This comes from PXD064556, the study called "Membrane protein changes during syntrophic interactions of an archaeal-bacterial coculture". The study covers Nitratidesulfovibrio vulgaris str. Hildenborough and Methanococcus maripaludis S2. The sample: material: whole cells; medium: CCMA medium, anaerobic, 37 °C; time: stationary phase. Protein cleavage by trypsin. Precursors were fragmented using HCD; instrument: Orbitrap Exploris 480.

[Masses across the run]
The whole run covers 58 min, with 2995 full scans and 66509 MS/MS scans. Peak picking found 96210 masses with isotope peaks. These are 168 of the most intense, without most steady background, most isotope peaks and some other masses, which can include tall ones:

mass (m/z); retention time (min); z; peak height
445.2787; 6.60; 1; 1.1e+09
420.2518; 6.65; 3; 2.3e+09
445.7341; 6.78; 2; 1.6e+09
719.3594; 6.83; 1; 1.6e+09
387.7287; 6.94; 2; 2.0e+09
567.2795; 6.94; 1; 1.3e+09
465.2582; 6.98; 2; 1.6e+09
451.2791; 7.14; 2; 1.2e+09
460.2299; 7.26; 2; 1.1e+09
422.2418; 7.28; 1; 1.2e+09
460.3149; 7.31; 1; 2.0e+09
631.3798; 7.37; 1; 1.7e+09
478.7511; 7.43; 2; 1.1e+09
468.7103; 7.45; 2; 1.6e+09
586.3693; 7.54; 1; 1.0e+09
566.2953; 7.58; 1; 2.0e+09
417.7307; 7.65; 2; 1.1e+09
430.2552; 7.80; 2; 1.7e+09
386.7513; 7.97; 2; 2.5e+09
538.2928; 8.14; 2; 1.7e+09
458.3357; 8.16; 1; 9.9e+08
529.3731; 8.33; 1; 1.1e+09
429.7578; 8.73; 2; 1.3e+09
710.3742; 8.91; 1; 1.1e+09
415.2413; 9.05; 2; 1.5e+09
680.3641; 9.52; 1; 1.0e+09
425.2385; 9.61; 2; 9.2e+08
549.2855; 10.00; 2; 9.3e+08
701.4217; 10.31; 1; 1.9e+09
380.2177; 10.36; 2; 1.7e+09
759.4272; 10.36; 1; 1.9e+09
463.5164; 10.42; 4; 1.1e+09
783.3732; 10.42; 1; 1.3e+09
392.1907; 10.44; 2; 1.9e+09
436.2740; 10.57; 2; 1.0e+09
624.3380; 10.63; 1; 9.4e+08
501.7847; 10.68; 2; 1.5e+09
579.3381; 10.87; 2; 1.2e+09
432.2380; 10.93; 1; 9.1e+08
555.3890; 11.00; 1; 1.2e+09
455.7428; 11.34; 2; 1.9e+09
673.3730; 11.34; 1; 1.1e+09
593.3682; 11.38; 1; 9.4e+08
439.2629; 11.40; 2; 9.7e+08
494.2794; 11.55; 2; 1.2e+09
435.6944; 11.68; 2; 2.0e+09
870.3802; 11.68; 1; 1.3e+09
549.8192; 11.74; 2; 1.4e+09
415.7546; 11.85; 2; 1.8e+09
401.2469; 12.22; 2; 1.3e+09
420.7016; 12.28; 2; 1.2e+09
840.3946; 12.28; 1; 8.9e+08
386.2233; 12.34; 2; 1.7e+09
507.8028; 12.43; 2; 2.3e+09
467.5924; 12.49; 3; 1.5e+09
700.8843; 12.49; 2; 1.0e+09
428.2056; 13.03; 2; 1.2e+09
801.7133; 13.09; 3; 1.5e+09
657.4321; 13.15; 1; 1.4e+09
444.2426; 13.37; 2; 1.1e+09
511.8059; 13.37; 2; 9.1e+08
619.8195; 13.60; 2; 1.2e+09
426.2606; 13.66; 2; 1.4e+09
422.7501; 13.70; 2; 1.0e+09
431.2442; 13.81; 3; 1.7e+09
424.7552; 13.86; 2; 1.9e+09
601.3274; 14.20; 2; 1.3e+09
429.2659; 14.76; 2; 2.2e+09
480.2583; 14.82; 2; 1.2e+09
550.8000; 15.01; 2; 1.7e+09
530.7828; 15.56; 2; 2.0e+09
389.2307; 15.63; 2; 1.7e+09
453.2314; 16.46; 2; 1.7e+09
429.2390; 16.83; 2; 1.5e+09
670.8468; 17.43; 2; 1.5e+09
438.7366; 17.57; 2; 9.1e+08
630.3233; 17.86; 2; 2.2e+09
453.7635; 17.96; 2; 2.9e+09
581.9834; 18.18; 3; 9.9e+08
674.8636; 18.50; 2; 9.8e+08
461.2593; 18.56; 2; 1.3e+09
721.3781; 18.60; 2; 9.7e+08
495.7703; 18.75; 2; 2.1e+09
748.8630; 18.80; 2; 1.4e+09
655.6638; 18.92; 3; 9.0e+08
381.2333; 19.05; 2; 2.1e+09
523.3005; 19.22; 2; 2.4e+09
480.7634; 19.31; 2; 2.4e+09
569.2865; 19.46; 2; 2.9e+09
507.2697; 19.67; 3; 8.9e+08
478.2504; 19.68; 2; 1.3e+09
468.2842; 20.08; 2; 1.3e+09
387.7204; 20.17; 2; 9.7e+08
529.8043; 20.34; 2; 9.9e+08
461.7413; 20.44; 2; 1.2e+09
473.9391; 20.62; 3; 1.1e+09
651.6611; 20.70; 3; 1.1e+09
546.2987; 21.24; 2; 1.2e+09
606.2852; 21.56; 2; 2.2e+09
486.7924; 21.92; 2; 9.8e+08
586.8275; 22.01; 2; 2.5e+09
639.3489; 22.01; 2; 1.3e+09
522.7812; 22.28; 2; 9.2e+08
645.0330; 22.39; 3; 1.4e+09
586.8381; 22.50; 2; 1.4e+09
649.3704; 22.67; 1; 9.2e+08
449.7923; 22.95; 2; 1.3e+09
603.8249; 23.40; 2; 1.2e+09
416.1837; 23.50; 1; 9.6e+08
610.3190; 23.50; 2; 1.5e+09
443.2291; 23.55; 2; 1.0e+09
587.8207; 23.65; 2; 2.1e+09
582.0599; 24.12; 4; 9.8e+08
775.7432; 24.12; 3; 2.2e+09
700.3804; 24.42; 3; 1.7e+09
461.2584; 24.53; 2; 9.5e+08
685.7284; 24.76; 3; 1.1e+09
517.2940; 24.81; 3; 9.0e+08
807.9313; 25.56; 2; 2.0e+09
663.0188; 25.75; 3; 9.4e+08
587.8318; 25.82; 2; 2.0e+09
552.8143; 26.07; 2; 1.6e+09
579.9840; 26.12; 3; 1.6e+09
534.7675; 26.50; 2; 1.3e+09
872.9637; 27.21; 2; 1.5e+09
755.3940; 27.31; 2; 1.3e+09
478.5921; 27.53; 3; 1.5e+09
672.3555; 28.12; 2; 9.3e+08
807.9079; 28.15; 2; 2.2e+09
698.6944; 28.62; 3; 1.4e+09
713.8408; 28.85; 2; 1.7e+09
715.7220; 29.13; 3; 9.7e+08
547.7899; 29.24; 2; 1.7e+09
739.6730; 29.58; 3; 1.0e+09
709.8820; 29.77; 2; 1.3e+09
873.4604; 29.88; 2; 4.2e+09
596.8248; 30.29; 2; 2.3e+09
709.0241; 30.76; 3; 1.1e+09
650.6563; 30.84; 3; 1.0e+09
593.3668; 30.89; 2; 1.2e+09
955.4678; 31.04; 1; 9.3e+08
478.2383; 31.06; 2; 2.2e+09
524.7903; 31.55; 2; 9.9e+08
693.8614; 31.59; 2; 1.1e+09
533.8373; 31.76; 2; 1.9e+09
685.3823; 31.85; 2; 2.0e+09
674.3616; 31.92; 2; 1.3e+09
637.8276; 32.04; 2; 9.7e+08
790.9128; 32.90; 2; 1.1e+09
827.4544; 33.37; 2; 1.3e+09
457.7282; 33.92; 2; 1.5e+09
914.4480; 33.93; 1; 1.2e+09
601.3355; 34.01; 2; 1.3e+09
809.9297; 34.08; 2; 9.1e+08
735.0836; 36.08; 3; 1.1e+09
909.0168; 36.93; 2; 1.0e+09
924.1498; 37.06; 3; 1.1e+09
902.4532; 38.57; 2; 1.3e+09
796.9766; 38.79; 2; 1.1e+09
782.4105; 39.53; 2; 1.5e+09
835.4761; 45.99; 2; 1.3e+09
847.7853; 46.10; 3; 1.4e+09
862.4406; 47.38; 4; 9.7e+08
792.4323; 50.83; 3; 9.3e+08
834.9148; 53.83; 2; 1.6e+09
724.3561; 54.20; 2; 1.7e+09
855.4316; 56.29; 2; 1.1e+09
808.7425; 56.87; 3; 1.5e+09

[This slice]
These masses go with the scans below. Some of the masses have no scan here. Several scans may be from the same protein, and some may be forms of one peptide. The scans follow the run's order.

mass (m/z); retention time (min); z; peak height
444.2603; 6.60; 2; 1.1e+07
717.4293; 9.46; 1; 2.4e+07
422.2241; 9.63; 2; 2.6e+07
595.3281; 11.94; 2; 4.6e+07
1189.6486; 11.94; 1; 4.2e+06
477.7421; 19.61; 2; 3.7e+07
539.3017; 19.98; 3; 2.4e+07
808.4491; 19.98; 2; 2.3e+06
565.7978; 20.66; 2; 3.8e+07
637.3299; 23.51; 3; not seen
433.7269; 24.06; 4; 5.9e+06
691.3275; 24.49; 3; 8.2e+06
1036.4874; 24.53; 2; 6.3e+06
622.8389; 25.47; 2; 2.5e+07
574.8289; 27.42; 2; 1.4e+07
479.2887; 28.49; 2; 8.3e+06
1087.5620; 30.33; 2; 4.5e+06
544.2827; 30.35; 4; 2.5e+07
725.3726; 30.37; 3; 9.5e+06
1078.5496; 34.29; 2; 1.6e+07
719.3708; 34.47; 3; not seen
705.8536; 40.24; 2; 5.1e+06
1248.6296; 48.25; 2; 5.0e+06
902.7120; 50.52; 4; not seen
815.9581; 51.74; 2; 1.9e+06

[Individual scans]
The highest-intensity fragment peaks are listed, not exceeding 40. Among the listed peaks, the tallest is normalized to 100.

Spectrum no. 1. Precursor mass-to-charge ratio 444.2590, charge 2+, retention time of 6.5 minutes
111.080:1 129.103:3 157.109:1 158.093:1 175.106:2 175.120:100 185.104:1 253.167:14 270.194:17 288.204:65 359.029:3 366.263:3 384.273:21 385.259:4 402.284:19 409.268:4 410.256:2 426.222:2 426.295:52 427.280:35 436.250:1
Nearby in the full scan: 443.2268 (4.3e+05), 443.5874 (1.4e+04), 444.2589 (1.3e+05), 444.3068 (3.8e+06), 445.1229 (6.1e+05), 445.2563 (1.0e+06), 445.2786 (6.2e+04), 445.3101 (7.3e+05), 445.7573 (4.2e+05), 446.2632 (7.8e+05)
Annotated peaks: nothing assigned
Candidate sequences: no confident match

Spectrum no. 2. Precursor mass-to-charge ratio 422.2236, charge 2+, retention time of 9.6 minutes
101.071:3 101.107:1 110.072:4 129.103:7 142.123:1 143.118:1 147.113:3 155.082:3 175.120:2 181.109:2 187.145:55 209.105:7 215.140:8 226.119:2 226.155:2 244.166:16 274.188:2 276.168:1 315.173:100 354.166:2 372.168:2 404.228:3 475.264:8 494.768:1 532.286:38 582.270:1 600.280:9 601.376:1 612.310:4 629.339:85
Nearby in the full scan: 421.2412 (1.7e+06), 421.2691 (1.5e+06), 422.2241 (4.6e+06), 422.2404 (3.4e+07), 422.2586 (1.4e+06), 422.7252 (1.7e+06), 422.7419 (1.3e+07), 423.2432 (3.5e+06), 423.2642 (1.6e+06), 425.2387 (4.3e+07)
Annotated peaks: 147.113: y1 | 244.166: y2 | 209.105: b2 | 372.168: b3 | 600.280: b5 | 129.103: y1-H2O | 226.155: y2-H2O | 582.270: b5-H2O | 181.109: a2 | 101.107: imm. K | 110.072: imm. H
Candidate sequences:
  HAYLDPK (prob. 90%)
Protein: Pyruvate synthase subunit PorA (porA, Q6LX47, Methanococcus maripaludis)
Apparently also in the isolation window: TIPGAQTR [z=2] - 175.120: y1 | 215.140: b2 | 276.168: y2 | 404.228: y3 | 475.264: y4 | 532.286: y5 | 629.339: y6

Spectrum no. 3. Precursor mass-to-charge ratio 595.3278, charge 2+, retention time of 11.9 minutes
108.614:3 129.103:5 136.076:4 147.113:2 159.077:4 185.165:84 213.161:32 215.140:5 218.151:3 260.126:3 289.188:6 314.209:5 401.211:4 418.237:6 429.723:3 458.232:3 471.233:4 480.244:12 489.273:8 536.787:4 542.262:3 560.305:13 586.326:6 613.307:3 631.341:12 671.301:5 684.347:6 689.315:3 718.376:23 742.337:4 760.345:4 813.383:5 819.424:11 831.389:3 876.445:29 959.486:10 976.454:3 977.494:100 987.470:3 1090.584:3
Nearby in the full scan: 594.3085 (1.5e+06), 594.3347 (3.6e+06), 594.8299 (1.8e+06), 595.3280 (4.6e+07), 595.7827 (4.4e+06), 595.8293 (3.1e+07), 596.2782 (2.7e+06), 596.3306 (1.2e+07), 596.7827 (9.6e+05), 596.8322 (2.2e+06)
Annotated peaks: 147.113: y1 | 218.151: y2 | 289.188: y3 | 489.273: y5 | 560.305: y6 | 631.341: y7 | 718.376: y8 | 819.424: y9 | 876.445: y10 | 977.494: y11 | 1090.584: y12 | 213.161: b2 | 314.209: b3 | 129.103: y1-H2O | 429.723: y10-H2O++ | 959.486: y11-H2O | 480.244: y11-H2O++ | 536.787: y12-H2O++ | 185.165: a2 | 586.326: parent-H2O++ | 159.077: TG internal | 215.140: IT internal | 260.126: TGT internal
Candidate sequences:
  VITGTSAAAEAAK (prob. 99%)
Protein: Pyruvate synthase subunit PorA (porA, Q6LX47, Methanococcus maripaludis)
Apparently also in the isolation window: VDYEAVDSHR [z=2] - 613.307: y5 | 684.347: y6 | 813.383: y7 | 976.454: y8

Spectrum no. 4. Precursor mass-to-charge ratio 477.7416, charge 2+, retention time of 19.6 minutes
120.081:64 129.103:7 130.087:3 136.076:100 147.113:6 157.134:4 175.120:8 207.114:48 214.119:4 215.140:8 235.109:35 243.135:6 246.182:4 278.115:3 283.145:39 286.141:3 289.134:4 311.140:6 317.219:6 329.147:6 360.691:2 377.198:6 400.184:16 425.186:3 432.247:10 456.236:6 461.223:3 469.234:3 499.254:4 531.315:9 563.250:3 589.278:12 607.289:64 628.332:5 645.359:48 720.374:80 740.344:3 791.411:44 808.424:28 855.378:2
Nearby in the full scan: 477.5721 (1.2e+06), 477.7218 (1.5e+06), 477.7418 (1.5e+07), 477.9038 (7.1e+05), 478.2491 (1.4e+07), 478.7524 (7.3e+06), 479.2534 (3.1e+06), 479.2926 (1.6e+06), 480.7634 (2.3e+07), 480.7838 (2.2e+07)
Annotated peaks: 175.120: y1 | 377.198: y3 | 607.289: y5 | 720.374: y6 | 360.691: y6++ | 791.411: y7 | 235.109: b2 | 289.134: y2-NH3 | 461.223: y4-NH3 | 589.278: y5-H2O | 207.114: a2 | 215.140: IE-CO internal | 243.135: IE internal | 136.076: imm. Y
Candidate sequences:
  YAIETAMR (prob. 99%)
Protein: Pyruvate synthase subunit PorA (porA, Q6LX47, Methanococcus maripaludis)
Apparently also in the isolation window: FYNVDAVK [z=2] - 147.113: y1 | 246.182: y2 | 311.140: b2 | 317.219: y3 | 425.186: b3 | 432.247: y4 | 531.315: y5 | 645.359: y6 | 808.424: y7

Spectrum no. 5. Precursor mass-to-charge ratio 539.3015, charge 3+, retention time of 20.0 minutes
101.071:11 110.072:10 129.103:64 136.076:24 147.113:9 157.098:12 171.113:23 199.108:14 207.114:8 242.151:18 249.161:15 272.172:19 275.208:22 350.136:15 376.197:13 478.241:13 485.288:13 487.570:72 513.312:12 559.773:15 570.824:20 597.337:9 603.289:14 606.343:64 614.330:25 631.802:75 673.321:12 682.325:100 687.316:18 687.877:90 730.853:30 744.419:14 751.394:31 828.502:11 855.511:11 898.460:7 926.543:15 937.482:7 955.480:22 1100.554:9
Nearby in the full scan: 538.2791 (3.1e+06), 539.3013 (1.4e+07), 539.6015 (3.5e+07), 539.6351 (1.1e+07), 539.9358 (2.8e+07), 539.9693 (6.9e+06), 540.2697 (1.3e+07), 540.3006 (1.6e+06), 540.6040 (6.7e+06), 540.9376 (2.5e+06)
Annotated peaks: 147.113: y1 | 275.208: y2 | 855.511: y7 | 926.543: y8 | 513.312: y9++ | 570.824: y10++ | 606.343: y11++ | 687.877: y12++ | 744.419: y13++ | 242.151: b3 | 129.103: y1-H2O | 597.337: y11-H2O++ | 101.071: a2 | 350.136: YAD internal | 110.072: imm. H | 136.076: imm. Y
Candidate sequences:
  GAIYADVASHLKDKK (prob. 99%)
Protein: Pyruvate synthase subunit PorA (porA, Q6LX47, Methanococcus maripaludis)
Apparently also in the isolation window: GVPTGSYGFHENVPR [z=3] - 157.098: b2 | 272.172: y2 | 485.288: y4 | 614.330: y5 | 898.460: y7 | 955.480: y8

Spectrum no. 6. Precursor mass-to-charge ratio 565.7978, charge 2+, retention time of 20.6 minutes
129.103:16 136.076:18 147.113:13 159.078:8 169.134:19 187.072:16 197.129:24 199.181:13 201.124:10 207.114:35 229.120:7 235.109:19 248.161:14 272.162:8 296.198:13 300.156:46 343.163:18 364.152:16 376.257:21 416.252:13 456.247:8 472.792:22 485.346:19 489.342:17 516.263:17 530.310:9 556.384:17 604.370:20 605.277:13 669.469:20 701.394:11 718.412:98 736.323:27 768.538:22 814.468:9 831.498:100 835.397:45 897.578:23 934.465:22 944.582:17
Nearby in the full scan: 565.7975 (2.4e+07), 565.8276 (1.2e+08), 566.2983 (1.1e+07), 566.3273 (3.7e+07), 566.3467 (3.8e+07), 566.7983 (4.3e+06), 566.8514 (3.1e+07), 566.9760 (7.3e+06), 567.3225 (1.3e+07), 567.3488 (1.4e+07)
Annotated peaks: 736.323: y6 | 835.397: y7 | 934.465: y8 | 516.263: y9++ | 197.129: b2 | 296.198: b3 | 169.134: a2
Candidate sequences:
  VPVVMMNANR (prob. 99%)
Protein: Pyruvate synthase subunit PorA (porA, Q6LX47, Methanococcus maripaludis)
Apparently also in the isolation window: ADILNDIKTK [z=2] - 147.113: y1 | 187.072: b2 | 248.161: y2 | 300.156: b3 | 376.257: y3 | 489.342: y4 | 604.370: y5 | 718.412: y6 | 831.498: y7 | 944.582: y8

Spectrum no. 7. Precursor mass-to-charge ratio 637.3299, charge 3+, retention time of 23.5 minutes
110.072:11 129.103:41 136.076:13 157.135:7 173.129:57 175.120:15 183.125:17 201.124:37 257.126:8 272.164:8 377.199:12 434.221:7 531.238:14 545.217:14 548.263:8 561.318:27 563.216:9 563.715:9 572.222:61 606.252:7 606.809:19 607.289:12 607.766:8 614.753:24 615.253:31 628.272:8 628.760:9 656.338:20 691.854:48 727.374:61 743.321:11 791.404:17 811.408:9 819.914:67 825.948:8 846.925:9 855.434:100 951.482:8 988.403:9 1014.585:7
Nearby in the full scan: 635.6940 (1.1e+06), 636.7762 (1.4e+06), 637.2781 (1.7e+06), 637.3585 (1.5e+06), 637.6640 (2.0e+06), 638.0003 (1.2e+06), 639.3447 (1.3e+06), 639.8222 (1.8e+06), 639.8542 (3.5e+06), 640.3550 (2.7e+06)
Annotated peaks: 175.120: y1 | 377.199: y3 | 656.338: y12++ | 691.854: y13++ | 727.374: y14++ | 791.404: y15++ | 819.914: y16++ | 855.434: y17++ | 201.124: b2 | 272.164: b3 | 811.408: y16-NH3++ | 846.925: y17-NH3++ | 173.129: a2 | 257.126: AGQ internal | 110.072: imm. H
Candidate sequences:
  SLAGQAAVALGHGREDMAR (prob. 99%)
Protein: Uncharacterized protein (DVU_2440, Q729B2, Nitratidesulfovibrio vulgaris)

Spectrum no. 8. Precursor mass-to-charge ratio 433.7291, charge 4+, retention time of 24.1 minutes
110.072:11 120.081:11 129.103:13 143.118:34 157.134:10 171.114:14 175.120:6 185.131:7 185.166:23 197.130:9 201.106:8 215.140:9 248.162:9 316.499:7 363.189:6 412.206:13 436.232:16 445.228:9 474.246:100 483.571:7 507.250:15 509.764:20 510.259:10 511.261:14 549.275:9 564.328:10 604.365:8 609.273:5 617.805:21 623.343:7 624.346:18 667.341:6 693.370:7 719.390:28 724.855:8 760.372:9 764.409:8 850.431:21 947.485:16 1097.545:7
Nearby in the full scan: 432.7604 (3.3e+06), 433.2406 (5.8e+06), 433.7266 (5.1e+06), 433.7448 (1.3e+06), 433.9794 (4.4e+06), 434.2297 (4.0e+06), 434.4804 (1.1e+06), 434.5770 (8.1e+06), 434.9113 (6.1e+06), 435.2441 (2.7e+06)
Annotated peaks: 175.120: y1 | 436.232: y3 | 564.328: y4 | 693.370: y5 | 764.409: y6 | 1097.545: y9 | 549.275: y9++ | 617.805: y10++ | 412.206: y10+++ | 667.341: y11++ | 445.228: y11+++ | 724.855: y12++ | 483.571: y12+++ | 760.372: y13++ | 507.250: y13+++ | 511.261: b10-H2O++ | 185.166: a2 | 110.072: imm. H | 120.081: imm. F
Candidate sequences:
  VIADVHDAFAEKFNR (prob. 99%)
Protein: Pyruvate synthase subunit PorA (porA, Q6LX47, Methanococcus maripaludis)
Apparently also in the isolation window: AVLAPMDAMVKR [z=3] - 171.114: b2 | 604.365: y5 | 719.390: y6 | 850.431: y7 | 947.485: y8

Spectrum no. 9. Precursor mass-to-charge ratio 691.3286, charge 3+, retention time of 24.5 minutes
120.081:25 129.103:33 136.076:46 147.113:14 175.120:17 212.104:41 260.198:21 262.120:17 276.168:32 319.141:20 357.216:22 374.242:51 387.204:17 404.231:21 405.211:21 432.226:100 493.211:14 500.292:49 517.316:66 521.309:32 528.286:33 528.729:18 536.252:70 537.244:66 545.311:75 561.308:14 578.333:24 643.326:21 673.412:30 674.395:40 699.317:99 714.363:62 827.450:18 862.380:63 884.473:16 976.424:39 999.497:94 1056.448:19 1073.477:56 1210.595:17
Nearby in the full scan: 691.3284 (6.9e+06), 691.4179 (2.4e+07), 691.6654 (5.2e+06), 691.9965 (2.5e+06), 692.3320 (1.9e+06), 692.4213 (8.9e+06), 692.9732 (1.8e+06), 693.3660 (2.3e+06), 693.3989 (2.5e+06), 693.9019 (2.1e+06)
Annotated peaks: 175.120: y1 | 276.168: y2 | 405.211: y3 | 536.252: y4 | 699.317: y5 | 862.380: y6 | 976.424: y7 | 1073.477: y8 | 537.244: y8++ | 643.326: b6 | 714.363: b7 | 827.450: b8 | 884.473: b9 | 999.497: b10 | 1210.595: b12 | 387.204: y3-H2O | 1056.448: y8-NH3 | 528.729: y8-NH3++ | 212.104: PN internal | 136.076: imm. Y
Candidate sequences:
  KPMTQGALGDPNYYMETR (prob. 99%)
Protein: Pyruvate synthase subunit PorA (porA, Q6LX47, Methanococcus maripaludis)

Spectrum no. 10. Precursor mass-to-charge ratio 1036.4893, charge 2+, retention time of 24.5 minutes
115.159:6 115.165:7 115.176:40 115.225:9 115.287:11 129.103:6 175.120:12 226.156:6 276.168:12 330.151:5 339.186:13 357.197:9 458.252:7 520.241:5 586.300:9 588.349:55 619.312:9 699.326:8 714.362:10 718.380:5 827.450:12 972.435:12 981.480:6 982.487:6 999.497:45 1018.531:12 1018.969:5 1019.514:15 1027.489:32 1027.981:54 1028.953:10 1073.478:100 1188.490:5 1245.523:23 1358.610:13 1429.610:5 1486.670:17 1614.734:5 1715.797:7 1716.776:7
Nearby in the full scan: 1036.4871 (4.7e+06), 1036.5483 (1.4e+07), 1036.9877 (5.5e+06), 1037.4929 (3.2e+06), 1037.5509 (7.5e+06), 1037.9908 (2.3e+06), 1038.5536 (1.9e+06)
The same neutral mass as scan 9, in a different charge state and at about the same time. The peaks in common include that scan's b7, b8, b10, y1, y2, y5 and y8.
Annotated peaks: 175.120: y1 | 276.168: y2 | 699.326: y5 | 1073.478: y8 | 1188.490: y9 | 1245.523: y10 | 1358.610: y11 | 1486.670: y13 | 1614.734: y14 | 1715.797: y15 | 972.435: y17++ | 226.156: b2 | 357.197: b3 | 458.252: b4 | 586.300: b5 | 714.362: b7 | 827.450: b8 | 999.497: b10 | 339.186: b3-H2O | 981.480: b10-H2O | 1027.489: parent-H2O++ | 1027.981: parent-NH3++ | 330.151: PMT internal | 982.487: b10-H2O isotope
Candidate sequences:
  KPMTQGALGDPNYYMETR (prob. 99%)
Protein: Pyruvate synthase subunit PorA (porA, Q6LX47, Methanococcus maripaludis)

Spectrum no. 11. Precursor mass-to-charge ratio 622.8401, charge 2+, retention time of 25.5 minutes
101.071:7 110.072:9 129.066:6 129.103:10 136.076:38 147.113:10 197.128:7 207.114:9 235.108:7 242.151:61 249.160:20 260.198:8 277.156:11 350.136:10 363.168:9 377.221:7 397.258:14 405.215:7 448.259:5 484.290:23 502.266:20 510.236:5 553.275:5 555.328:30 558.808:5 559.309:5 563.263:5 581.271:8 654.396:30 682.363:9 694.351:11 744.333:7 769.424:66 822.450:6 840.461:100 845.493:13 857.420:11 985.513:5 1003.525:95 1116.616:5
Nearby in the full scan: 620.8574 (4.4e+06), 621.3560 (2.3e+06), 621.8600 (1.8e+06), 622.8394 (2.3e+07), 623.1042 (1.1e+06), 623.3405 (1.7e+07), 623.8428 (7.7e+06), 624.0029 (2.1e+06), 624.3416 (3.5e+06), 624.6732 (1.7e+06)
Compared with scan 5, the neutral mass is about 371.22 Da lighter. The peaks in common include that scan's b3 and y1. Moved by the same mass, divided by the ion's charge: scan 5's y7 to 484.290 (y4 here), y8 to 555.328 (y5 here), y12++ to 502.266 (y9++ here), y13++ to 558.808 (y10++ here).
Annotated peaks: 147.113: y1 | 260.198: y2 | 397.258: y3 | 484.290: y4 | 555.328: y5 | 654.396: y6 | 769.424: y7 | 840.461: y8 | 1003.525: y9 | 502.266: y9++ | 1116.616: y10 | 558.808: y10++ | 129.066: b2 | 242.151: b3 | 405.215: b4 | 129.103: y1-H2O | 822.450: y8-H2O | 985.513: y9-H2O | 101.071: a2 | 377.221: a4 | 207.114: YA-CO internal | 235.108: YA internal | 249.160: IY-CO internal | 277.156: IY internal | 350.136: YAD internal | 110.072: imm. H | 136.076: imm. Y | 559.309: y10++ isotope
Candidate sequences:
  GAIYADVASHLK (prob. 99%)
Protein: Pyruvate synthase subunit PorA (porA, Q6LX47, Methanococcus maripaludis)

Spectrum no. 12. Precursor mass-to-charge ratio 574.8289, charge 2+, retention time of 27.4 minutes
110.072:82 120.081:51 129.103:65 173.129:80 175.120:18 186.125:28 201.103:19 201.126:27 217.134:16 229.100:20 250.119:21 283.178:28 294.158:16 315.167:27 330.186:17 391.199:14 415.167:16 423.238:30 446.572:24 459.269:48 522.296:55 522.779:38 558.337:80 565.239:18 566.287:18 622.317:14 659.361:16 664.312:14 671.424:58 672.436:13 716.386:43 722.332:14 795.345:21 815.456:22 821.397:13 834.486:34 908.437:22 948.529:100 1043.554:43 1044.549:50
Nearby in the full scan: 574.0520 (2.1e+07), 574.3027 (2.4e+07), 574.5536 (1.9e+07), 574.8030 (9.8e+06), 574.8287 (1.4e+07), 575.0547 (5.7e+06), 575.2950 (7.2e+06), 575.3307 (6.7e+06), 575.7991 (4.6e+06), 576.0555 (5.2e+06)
Annotated peaks: 175.120: y1 | 459.269: y5 | 558.337: y6 | 671.424: y7 | 834.486: y8 | 948.529: y9 | 201.126: b2 | 315.167: b3 | 173.129: a2 | 391.199: NYI internal
Candidate sequences:
  TVNYIVGLGGR (prob. 99%)
Protein: Pyruvate synthase subunit PorA (porA, Q6LX47, Methanococcus maripaludis)
Apparently also in the isolation window: FPGKPMADIHGVPMVGHVTFR [z=4] - 423.238: y3 | 659.361: y5 | 716.386: y6 | 815.456: y7 | 1043.554: y9

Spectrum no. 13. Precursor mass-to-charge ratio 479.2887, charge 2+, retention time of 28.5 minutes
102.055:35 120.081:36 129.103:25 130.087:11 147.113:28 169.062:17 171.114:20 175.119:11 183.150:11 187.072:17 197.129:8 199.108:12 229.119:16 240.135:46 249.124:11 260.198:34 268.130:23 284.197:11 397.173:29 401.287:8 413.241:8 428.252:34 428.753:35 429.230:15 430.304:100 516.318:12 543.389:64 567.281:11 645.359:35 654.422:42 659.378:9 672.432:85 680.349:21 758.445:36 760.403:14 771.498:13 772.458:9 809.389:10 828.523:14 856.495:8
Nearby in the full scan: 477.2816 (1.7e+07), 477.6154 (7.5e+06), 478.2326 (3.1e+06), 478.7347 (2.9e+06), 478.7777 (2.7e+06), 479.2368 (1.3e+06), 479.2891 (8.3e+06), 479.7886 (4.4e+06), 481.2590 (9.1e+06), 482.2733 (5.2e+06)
Annotated peaks: 147.113: y1 | 260.198: y2 | 430.304: y4 | 543.389: y5 | 672.432: y6 | 771.498: y7 | 828.523: y8 | 187.072: b2 | 129.103: y1-H2O | 130.087: y1-NH3 | 654.422: y6-H2O | 169.062: b2-H2O | 268.130: b3-H2O | 397.173: b4-H2O | 567.281: b6-H2O | 102.055: a1 | 171.114: IG internal | 229.119: VE internal | 284.197: IGL internal | 413.241: EIGL internal
Candidate sequences:
  EGVEIGLLK (prob. 99%)
Protein: Pyruvate synthase subunit PorA (porA, Q6LX47, Methanococcus maripaludis)

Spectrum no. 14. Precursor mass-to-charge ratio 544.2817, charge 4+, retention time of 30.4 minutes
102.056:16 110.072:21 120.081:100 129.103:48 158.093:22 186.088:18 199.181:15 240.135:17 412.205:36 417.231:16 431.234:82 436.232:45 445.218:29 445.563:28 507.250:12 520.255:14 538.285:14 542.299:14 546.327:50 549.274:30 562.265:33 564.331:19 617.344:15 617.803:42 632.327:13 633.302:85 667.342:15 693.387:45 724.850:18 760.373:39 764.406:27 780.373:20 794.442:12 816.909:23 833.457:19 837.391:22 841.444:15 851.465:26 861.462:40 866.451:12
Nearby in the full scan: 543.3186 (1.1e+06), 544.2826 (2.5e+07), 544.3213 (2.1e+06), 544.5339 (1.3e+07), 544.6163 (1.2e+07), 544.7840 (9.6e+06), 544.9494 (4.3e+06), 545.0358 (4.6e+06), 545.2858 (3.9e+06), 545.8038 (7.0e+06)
Relative to scan 8, this peptide measures about 442.21 Da heavier. Shared peaks include scan 8's y6, y9++, y10++, y10+++, y11++, y12++, y13++ and y13+++.
Annotated peaks: 436.232: y3 | 564.331: y4 | 764.406: y6 | 549.274: y9++ | 617.803: y10++ | 412.205: y10+++ | 667.342: y11++ | 724.850: y12++ | 760.373: y13++ | 507.250: y13+++ | 816.909: y14++ | 866.451: y15++ | 186.088: b2 | 542.299: b5 | 841.444: b8 | 632.327: b12++ | 158.093: a2 | 102.056: imm. E | 110.072: imm. H | 120.081: imm. F
Candidate sequences:
  NAEKVIADVHDAFAEKFNR (prob. 99%)
Protein: Pyruvate synthase subunit PorA (porA, Q6LX47, Methanococcus maripaludis)
Apparently also in the isolation window: RFEEAFGTFTGLGAK [z=3] - 546.327: y6 | 562.265: b4 | 633.302: b5 | 780.373: b6 | 794.442: y8 | 837.391: b7 | 851.465: y9

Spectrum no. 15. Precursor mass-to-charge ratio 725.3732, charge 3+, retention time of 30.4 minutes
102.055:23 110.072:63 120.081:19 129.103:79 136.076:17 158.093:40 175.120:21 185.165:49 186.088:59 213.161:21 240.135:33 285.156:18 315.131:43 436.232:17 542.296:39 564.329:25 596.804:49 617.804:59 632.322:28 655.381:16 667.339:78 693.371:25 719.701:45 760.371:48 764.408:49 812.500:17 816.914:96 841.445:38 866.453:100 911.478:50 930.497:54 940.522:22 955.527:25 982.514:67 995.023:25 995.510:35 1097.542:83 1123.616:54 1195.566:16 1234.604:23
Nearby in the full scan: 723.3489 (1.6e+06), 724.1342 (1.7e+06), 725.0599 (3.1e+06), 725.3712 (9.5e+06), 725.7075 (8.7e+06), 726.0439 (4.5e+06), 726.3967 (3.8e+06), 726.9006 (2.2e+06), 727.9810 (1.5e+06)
Same neutral mass as scan 14, in a different charge state and at about the same time. The peaks in common include scan 14's y3, y4, y6, y10++, y11++, y13++, y14++ and y15++.
Annotated peaks: 175.120: y1 | 436.232: y3 | 564.329: y4 | 693.371: y5 | 764.408: y6 | 911.478: y7 | 982.514: y8 | 1097.542: y9 | 1234.604: y10 | 617.804: y10++ | 667.339: y11++ | 760.371: y13++ | 816.914: y14++ | 866.453: y15++ | 930.497: y16++ | 995.023: y17++ | 186.088: b2 | 315.131: b3 | 542.296: b5 | 655.381: b6 | 841.445: b8 | 940.522: b9 | 596.804: b11++ | 632.322: b12++ | 158.093: a2 | 719.701: parent-NH3+++ | 185.165: VI-CO internal | 213.161: VI internal | 102.055: imm. E | 110.072: imm. H | 120.081: imm. F
Candidate sequences:
  NAEKVIADVHDAFAEKFNR (prob. 99%)
Protein: Pyruvate synthase subunit PorA (porA, Q6LX47, Methanococcus maripaludis)

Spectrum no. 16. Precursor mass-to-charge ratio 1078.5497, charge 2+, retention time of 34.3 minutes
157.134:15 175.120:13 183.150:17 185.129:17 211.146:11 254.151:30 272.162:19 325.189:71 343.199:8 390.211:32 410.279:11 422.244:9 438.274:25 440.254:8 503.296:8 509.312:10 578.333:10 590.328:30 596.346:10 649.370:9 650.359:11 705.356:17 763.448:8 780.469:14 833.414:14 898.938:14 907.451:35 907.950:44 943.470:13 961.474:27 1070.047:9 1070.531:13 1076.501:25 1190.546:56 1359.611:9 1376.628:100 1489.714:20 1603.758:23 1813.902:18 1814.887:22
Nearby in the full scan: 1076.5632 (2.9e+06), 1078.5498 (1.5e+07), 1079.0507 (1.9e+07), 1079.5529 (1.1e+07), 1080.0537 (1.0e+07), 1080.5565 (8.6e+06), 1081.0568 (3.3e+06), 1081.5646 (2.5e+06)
Annotated peaks: 175.120: y1 | 390.211: y3 | 503.296: y4 | 590.328: y5 | 705.356: y6 | 833.414: y7 | 961.474: y8 | 1076.501: y9 | 1190.546: y10 | 1376.628: y11 | 1489.714: y12 | 1603.758: y13 | 1813.902: y15 | 907.451: y15++ | 185.129: b2 | 272.162: b3 | 343.199: b4 | 440.254: b5 | 780.469: b8 | 943.470: y8-H2O | 1359.611: y11-NH3 | 898.938: y15-NH3++ | 254.151: b3-H2O | 325.189: b4-H2O | 422.244: b5-H2O | 649.370: b7-H2O | 650.359: b7-NH3 | 157.134: a2 | 183.150: PI-CO internal | 211.146: PI internal | 438.274: PINI internal | 907.950: y15++ isotope
Candidate sequences:
  ALSAPINIWNDQQDSLSQR (prob. 99%)
Protein: Pyruvate synthase subunit PorA (porA, Q6LX47, Methanococcus maripaludis)

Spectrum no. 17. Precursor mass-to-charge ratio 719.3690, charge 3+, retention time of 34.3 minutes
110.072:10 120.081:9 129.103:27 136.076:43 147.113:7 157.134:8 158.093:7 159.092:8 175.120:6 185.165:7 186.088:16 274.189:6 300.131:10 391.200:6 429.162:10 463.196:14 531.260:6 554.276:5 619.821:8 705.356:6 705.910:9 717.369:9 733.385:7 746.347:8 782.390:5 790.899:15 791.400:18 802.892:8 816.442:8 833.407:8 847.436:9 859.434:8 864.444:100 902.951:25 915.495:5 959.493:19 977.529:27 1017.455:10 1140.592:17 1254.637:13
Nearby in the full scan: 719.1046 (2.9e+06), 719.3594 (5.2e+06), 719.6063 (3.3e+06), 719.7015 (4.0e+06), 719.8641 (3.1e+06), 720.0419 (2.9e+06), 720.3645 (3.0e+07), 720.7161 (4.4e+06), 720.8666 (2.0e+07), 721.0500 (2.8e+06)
Same neutral mass as scan 16, at another charge and at about the same time. The peaks in common include that scan's y1, y6 and y7.
Annotated peaks: 175.120: y1 | 705.356: y6 | 833.407: y7 | 158.093: y1-NH3 | 157.134: a2 | 159.092: imm. W
Candidate sequences:
  ALSAPINIWNDQQDSLSQR (prob. 60%)
Protein: Pyruvate synthase subunit PorA (porA, Q6LX47, Methanococcus maripaludis), if the peptide is right
Apparently also in the isolation window: NANYLPNVFMTR [z=2] - 186.088: b2 | 300.131: b3 | 463.196: b4 | 554.276: y4 | 864.444: y7 | 977.529: y8 | 1140.592: y9 | 1254.637: y10

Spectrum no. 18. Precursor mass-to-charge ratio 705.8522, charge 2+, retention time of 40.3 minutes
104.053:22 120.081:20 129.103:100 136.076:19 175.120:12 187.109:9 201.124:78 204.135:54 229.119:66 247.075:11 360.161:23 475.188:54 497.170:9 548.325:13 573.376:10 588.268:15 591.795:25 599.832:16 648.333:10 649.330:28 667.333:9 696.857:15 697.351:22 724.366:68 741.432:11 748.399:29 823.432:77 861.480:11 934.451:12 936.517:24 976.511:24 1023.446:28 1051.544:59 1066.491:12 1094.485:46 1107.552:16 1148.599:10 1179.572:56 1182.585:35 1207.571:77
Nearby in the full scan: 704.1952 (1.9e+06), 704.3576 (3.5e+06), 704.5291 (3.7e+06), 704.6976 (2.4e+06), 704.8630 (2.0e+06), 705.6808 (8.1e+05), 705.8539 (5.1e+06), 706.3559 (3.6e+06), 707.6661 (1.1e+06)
Annotated peaks: nothing assigned
Candidate sequences: unknown

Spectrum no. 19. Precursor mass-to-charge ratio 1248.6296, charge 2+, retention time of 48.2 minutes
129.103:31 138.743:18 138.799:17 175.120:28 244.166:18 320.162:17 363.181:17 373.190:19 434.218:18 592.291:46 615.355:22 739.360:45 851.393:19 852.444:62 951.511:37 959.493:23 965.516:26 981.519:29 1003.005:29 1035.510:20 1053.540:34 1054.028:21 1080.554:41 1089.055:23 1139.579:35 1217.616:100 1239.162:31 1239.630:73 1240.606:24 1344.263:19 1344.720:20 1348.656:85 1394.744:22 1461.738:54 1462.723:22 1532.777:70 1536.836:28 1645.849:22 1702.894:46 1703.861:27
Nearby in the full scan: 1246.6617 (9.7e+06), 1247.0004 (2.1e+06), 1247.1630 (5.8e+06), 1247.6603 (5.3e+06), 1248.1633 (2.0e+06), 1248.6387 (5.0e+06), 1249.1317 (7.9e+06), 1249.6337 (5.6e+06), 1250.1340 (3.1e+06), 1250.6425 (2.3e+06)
Annotated peaks: 175.120: y1 | 363.181: y3 | 434.218: y4 | 592.291: y6 | 739.360: y7 | 852.444: y8 | 951.511: y9 | 1080.554: y10 | 1217.616: y11 | 1348.656: y12 | 1461.738: y13 | 1532.777: y14 | 1645.849: y15 | 1702.894: y16 | 959.493: y18++ | 1003.005: y19++ | 1053.540: y20++ | 1089.055: y21++ | 1139.579: y22++ | 320.162: b3 | 851.393: b9 | 1035.510: b11 | 373.190: b4-H2O | 1239.630: parent-H2O++
Candidate sequences:
  AFTATSSQGLALMHEVLFSAAGMR (prob. 99%)
Protein: Pyruvate synthase subunit PorA (porA, Q6LX47, Methanococcus maripaludis)

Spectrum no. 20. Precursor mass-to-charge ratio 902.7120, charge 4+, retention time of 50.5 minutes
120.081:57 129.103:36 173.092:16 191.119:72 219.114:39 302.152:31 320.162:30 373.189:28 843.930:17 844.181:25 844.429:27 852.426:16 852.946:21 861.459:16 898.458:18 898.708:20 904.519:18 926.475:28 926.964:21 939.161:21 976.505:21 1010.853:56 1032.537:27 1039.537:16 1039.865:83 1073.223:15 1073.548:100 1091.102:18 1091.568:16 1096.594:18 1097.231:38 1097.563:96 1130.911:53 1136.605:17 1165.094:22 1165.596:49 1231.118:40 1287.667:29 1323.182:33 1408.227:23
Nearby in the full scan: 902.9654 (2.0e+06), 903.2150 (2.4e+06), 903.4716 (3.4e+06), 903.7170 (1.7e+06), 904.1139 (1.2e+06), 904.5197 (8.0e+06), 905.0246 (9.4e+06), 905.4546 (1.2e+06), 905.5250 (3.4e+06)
Annotated peaks: 852.426: y16++ | 1165.094: y21++ | 1039.537: y29+++ | 1073.223: y30+++ | 219.114: b2 | 320.162: b3 | 843.930: y16-NH3++ | 302.152: b3-H2O | 373.189: b4-H2O | 1231.118: b24-NH3++ | 191.119: a2 | 898.458: parent-NH3++++ | 120.081: imm. F | 844.429: y16-NH3++ isotope | 898.708: parent-NH3++++ isotope | 1165.596: y21++ isotope
Candidate sequences:
  AFTATSSQGLALMHEVLFSAAGMRVPVVMMNANR (prob. 50%)
  AFTATSSQGLALMHEVLFAAAGM[+15.9949]RVPVVMMNANR (prob. 10%)
Different peptides fit this precursor.
Protein: Pyruvate synthase subunit PorA (porA, Q6LX47, Methanococcus maripaludis), if the peptide is right

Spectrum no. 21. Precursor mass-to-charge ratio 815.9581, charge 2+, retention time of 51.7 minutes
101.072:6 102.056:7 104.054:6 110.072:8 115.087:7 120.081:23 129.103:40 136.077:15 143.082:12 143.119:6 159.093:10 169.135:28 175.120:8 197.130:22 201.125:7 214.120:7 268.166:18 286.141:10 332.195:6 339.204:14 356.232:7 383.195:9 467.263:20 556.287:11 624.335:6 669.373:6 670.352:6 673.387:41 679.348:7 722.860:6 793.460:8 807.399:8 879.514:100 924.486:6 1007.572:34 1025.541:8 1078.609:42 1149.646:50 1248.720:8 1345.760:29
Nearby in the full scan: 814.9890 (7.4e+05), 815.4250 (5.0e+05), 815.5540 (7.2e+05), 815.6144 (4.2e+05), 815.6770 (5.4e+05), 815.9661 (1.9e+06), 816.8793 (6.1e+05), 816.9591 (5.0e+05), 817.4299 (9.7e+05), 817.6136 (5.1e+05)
Annotated peaks: 175.120: y1 | 556.287: y4 | 669.373: y5 | 879.514: y7 | 1007.572: y8 | 1078.609: y9 | 1149.646: y10 | 1248.720: y11 | 1345.760: y12 | 673.387: y12++ | 286.141: b3 | 383.195: b4 | 624.335: b7 | 115.087: AA-CO internal | 143.082: AA internal | 169.135: PV-CO internal | 197.130: PV internal | 201.125: LS internal | 268.166: GLP internal | 339.204: QPL internal | 467.263: PVAAQ internal | 101.072: imm. Q | 120.081: imm. F
Candidate sequences:
  DGLPVAAQPLLSFFR (prob. 99%)
Protein: Uncharacterized protein (DVU_2440, Q729B2, Nitratidesulfovibrio vulgaris)

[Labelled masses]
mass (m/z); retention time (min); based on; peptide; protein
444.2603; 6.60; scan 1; unassigned; -
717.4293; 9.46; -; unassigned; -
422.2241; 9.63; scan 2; HAYLDPK; porA
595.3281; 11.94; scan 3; VITGTSAAAEAAK; porA
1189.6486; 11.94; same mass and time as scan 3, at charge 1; VITGTSAAAEAAK; porA
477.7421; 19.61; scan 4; YAIETAMR; porA
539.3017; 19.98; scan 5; GAIYADVASHLKDKK; porA
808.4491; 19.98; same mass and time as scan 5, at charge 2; GAIYADVASHLKDKK; porA
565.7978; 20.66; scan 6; VPVVMMNANR; porA
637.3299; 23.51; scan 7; SLAGQAAVALGHGREDMAR; Uncharacterized protein (Q729B2)
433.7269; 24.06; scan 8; VIADVHDAFAEKFNR; porA
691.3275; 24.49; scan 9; KPMTQGALGDPNYYMETR; porA
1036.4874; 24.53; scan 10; KPMTQGALGDPNYYMETR; porA
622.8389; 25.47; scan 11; GAIYADVASHLK; porA
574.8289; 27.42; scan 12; TVNYIVGLGGR; porA
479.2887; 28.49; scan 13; EGVEIGLLK; porA
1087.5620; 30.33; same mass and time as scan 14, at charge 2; NAEKVIADVHDAFAEKFNR; porA
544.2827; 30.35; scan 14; NAEKVIADVHDAFAEKFNR; porA
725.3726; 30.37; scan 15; NAEKVIADVHDAFAEKFNR; porA
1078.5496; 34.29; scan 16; ALSAPINIWNDQQDSLSQR; porA
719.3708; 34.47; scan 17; ALSAPINIWNDQQDSLSQR (uncertain); porA, if the peptide is right
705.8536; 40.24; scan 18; unassigned; -
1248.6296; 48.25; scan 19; AFTATSSQGLALMHEVLFSAAGMR; porA
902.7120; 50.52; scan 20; AFTATSSQGLALMHEVLFSAAGMRVPVVMMNANR (only a guess); porA, if the peptide is right
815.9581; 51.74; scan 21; DGLPVAAQPLLSFFR; Uncharacterized protein (Q729B2)

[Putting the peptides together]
- Scans 2, 3, 4, 5, 6, 8, 9, 10, 11, 12, 13, 14, 15, 16 and 19: 13 peptides of Pyruvate synthase subunit PorA (porA, Q6LX47, Methanococcus maripaludis). These scans cover residues 6-18, 76-128, 198-249, 288-296 and 332-357 of its 387 residues. Scans 17 and 20 may belong here too.
- Scans 7 and 21: 2 peptides of Uncharacterized protein (DVU_2440, Q729B2, Nitratidesulfovibrio vulgaris). These scans cover residues 179-197 and 250-264 of its 307 residues.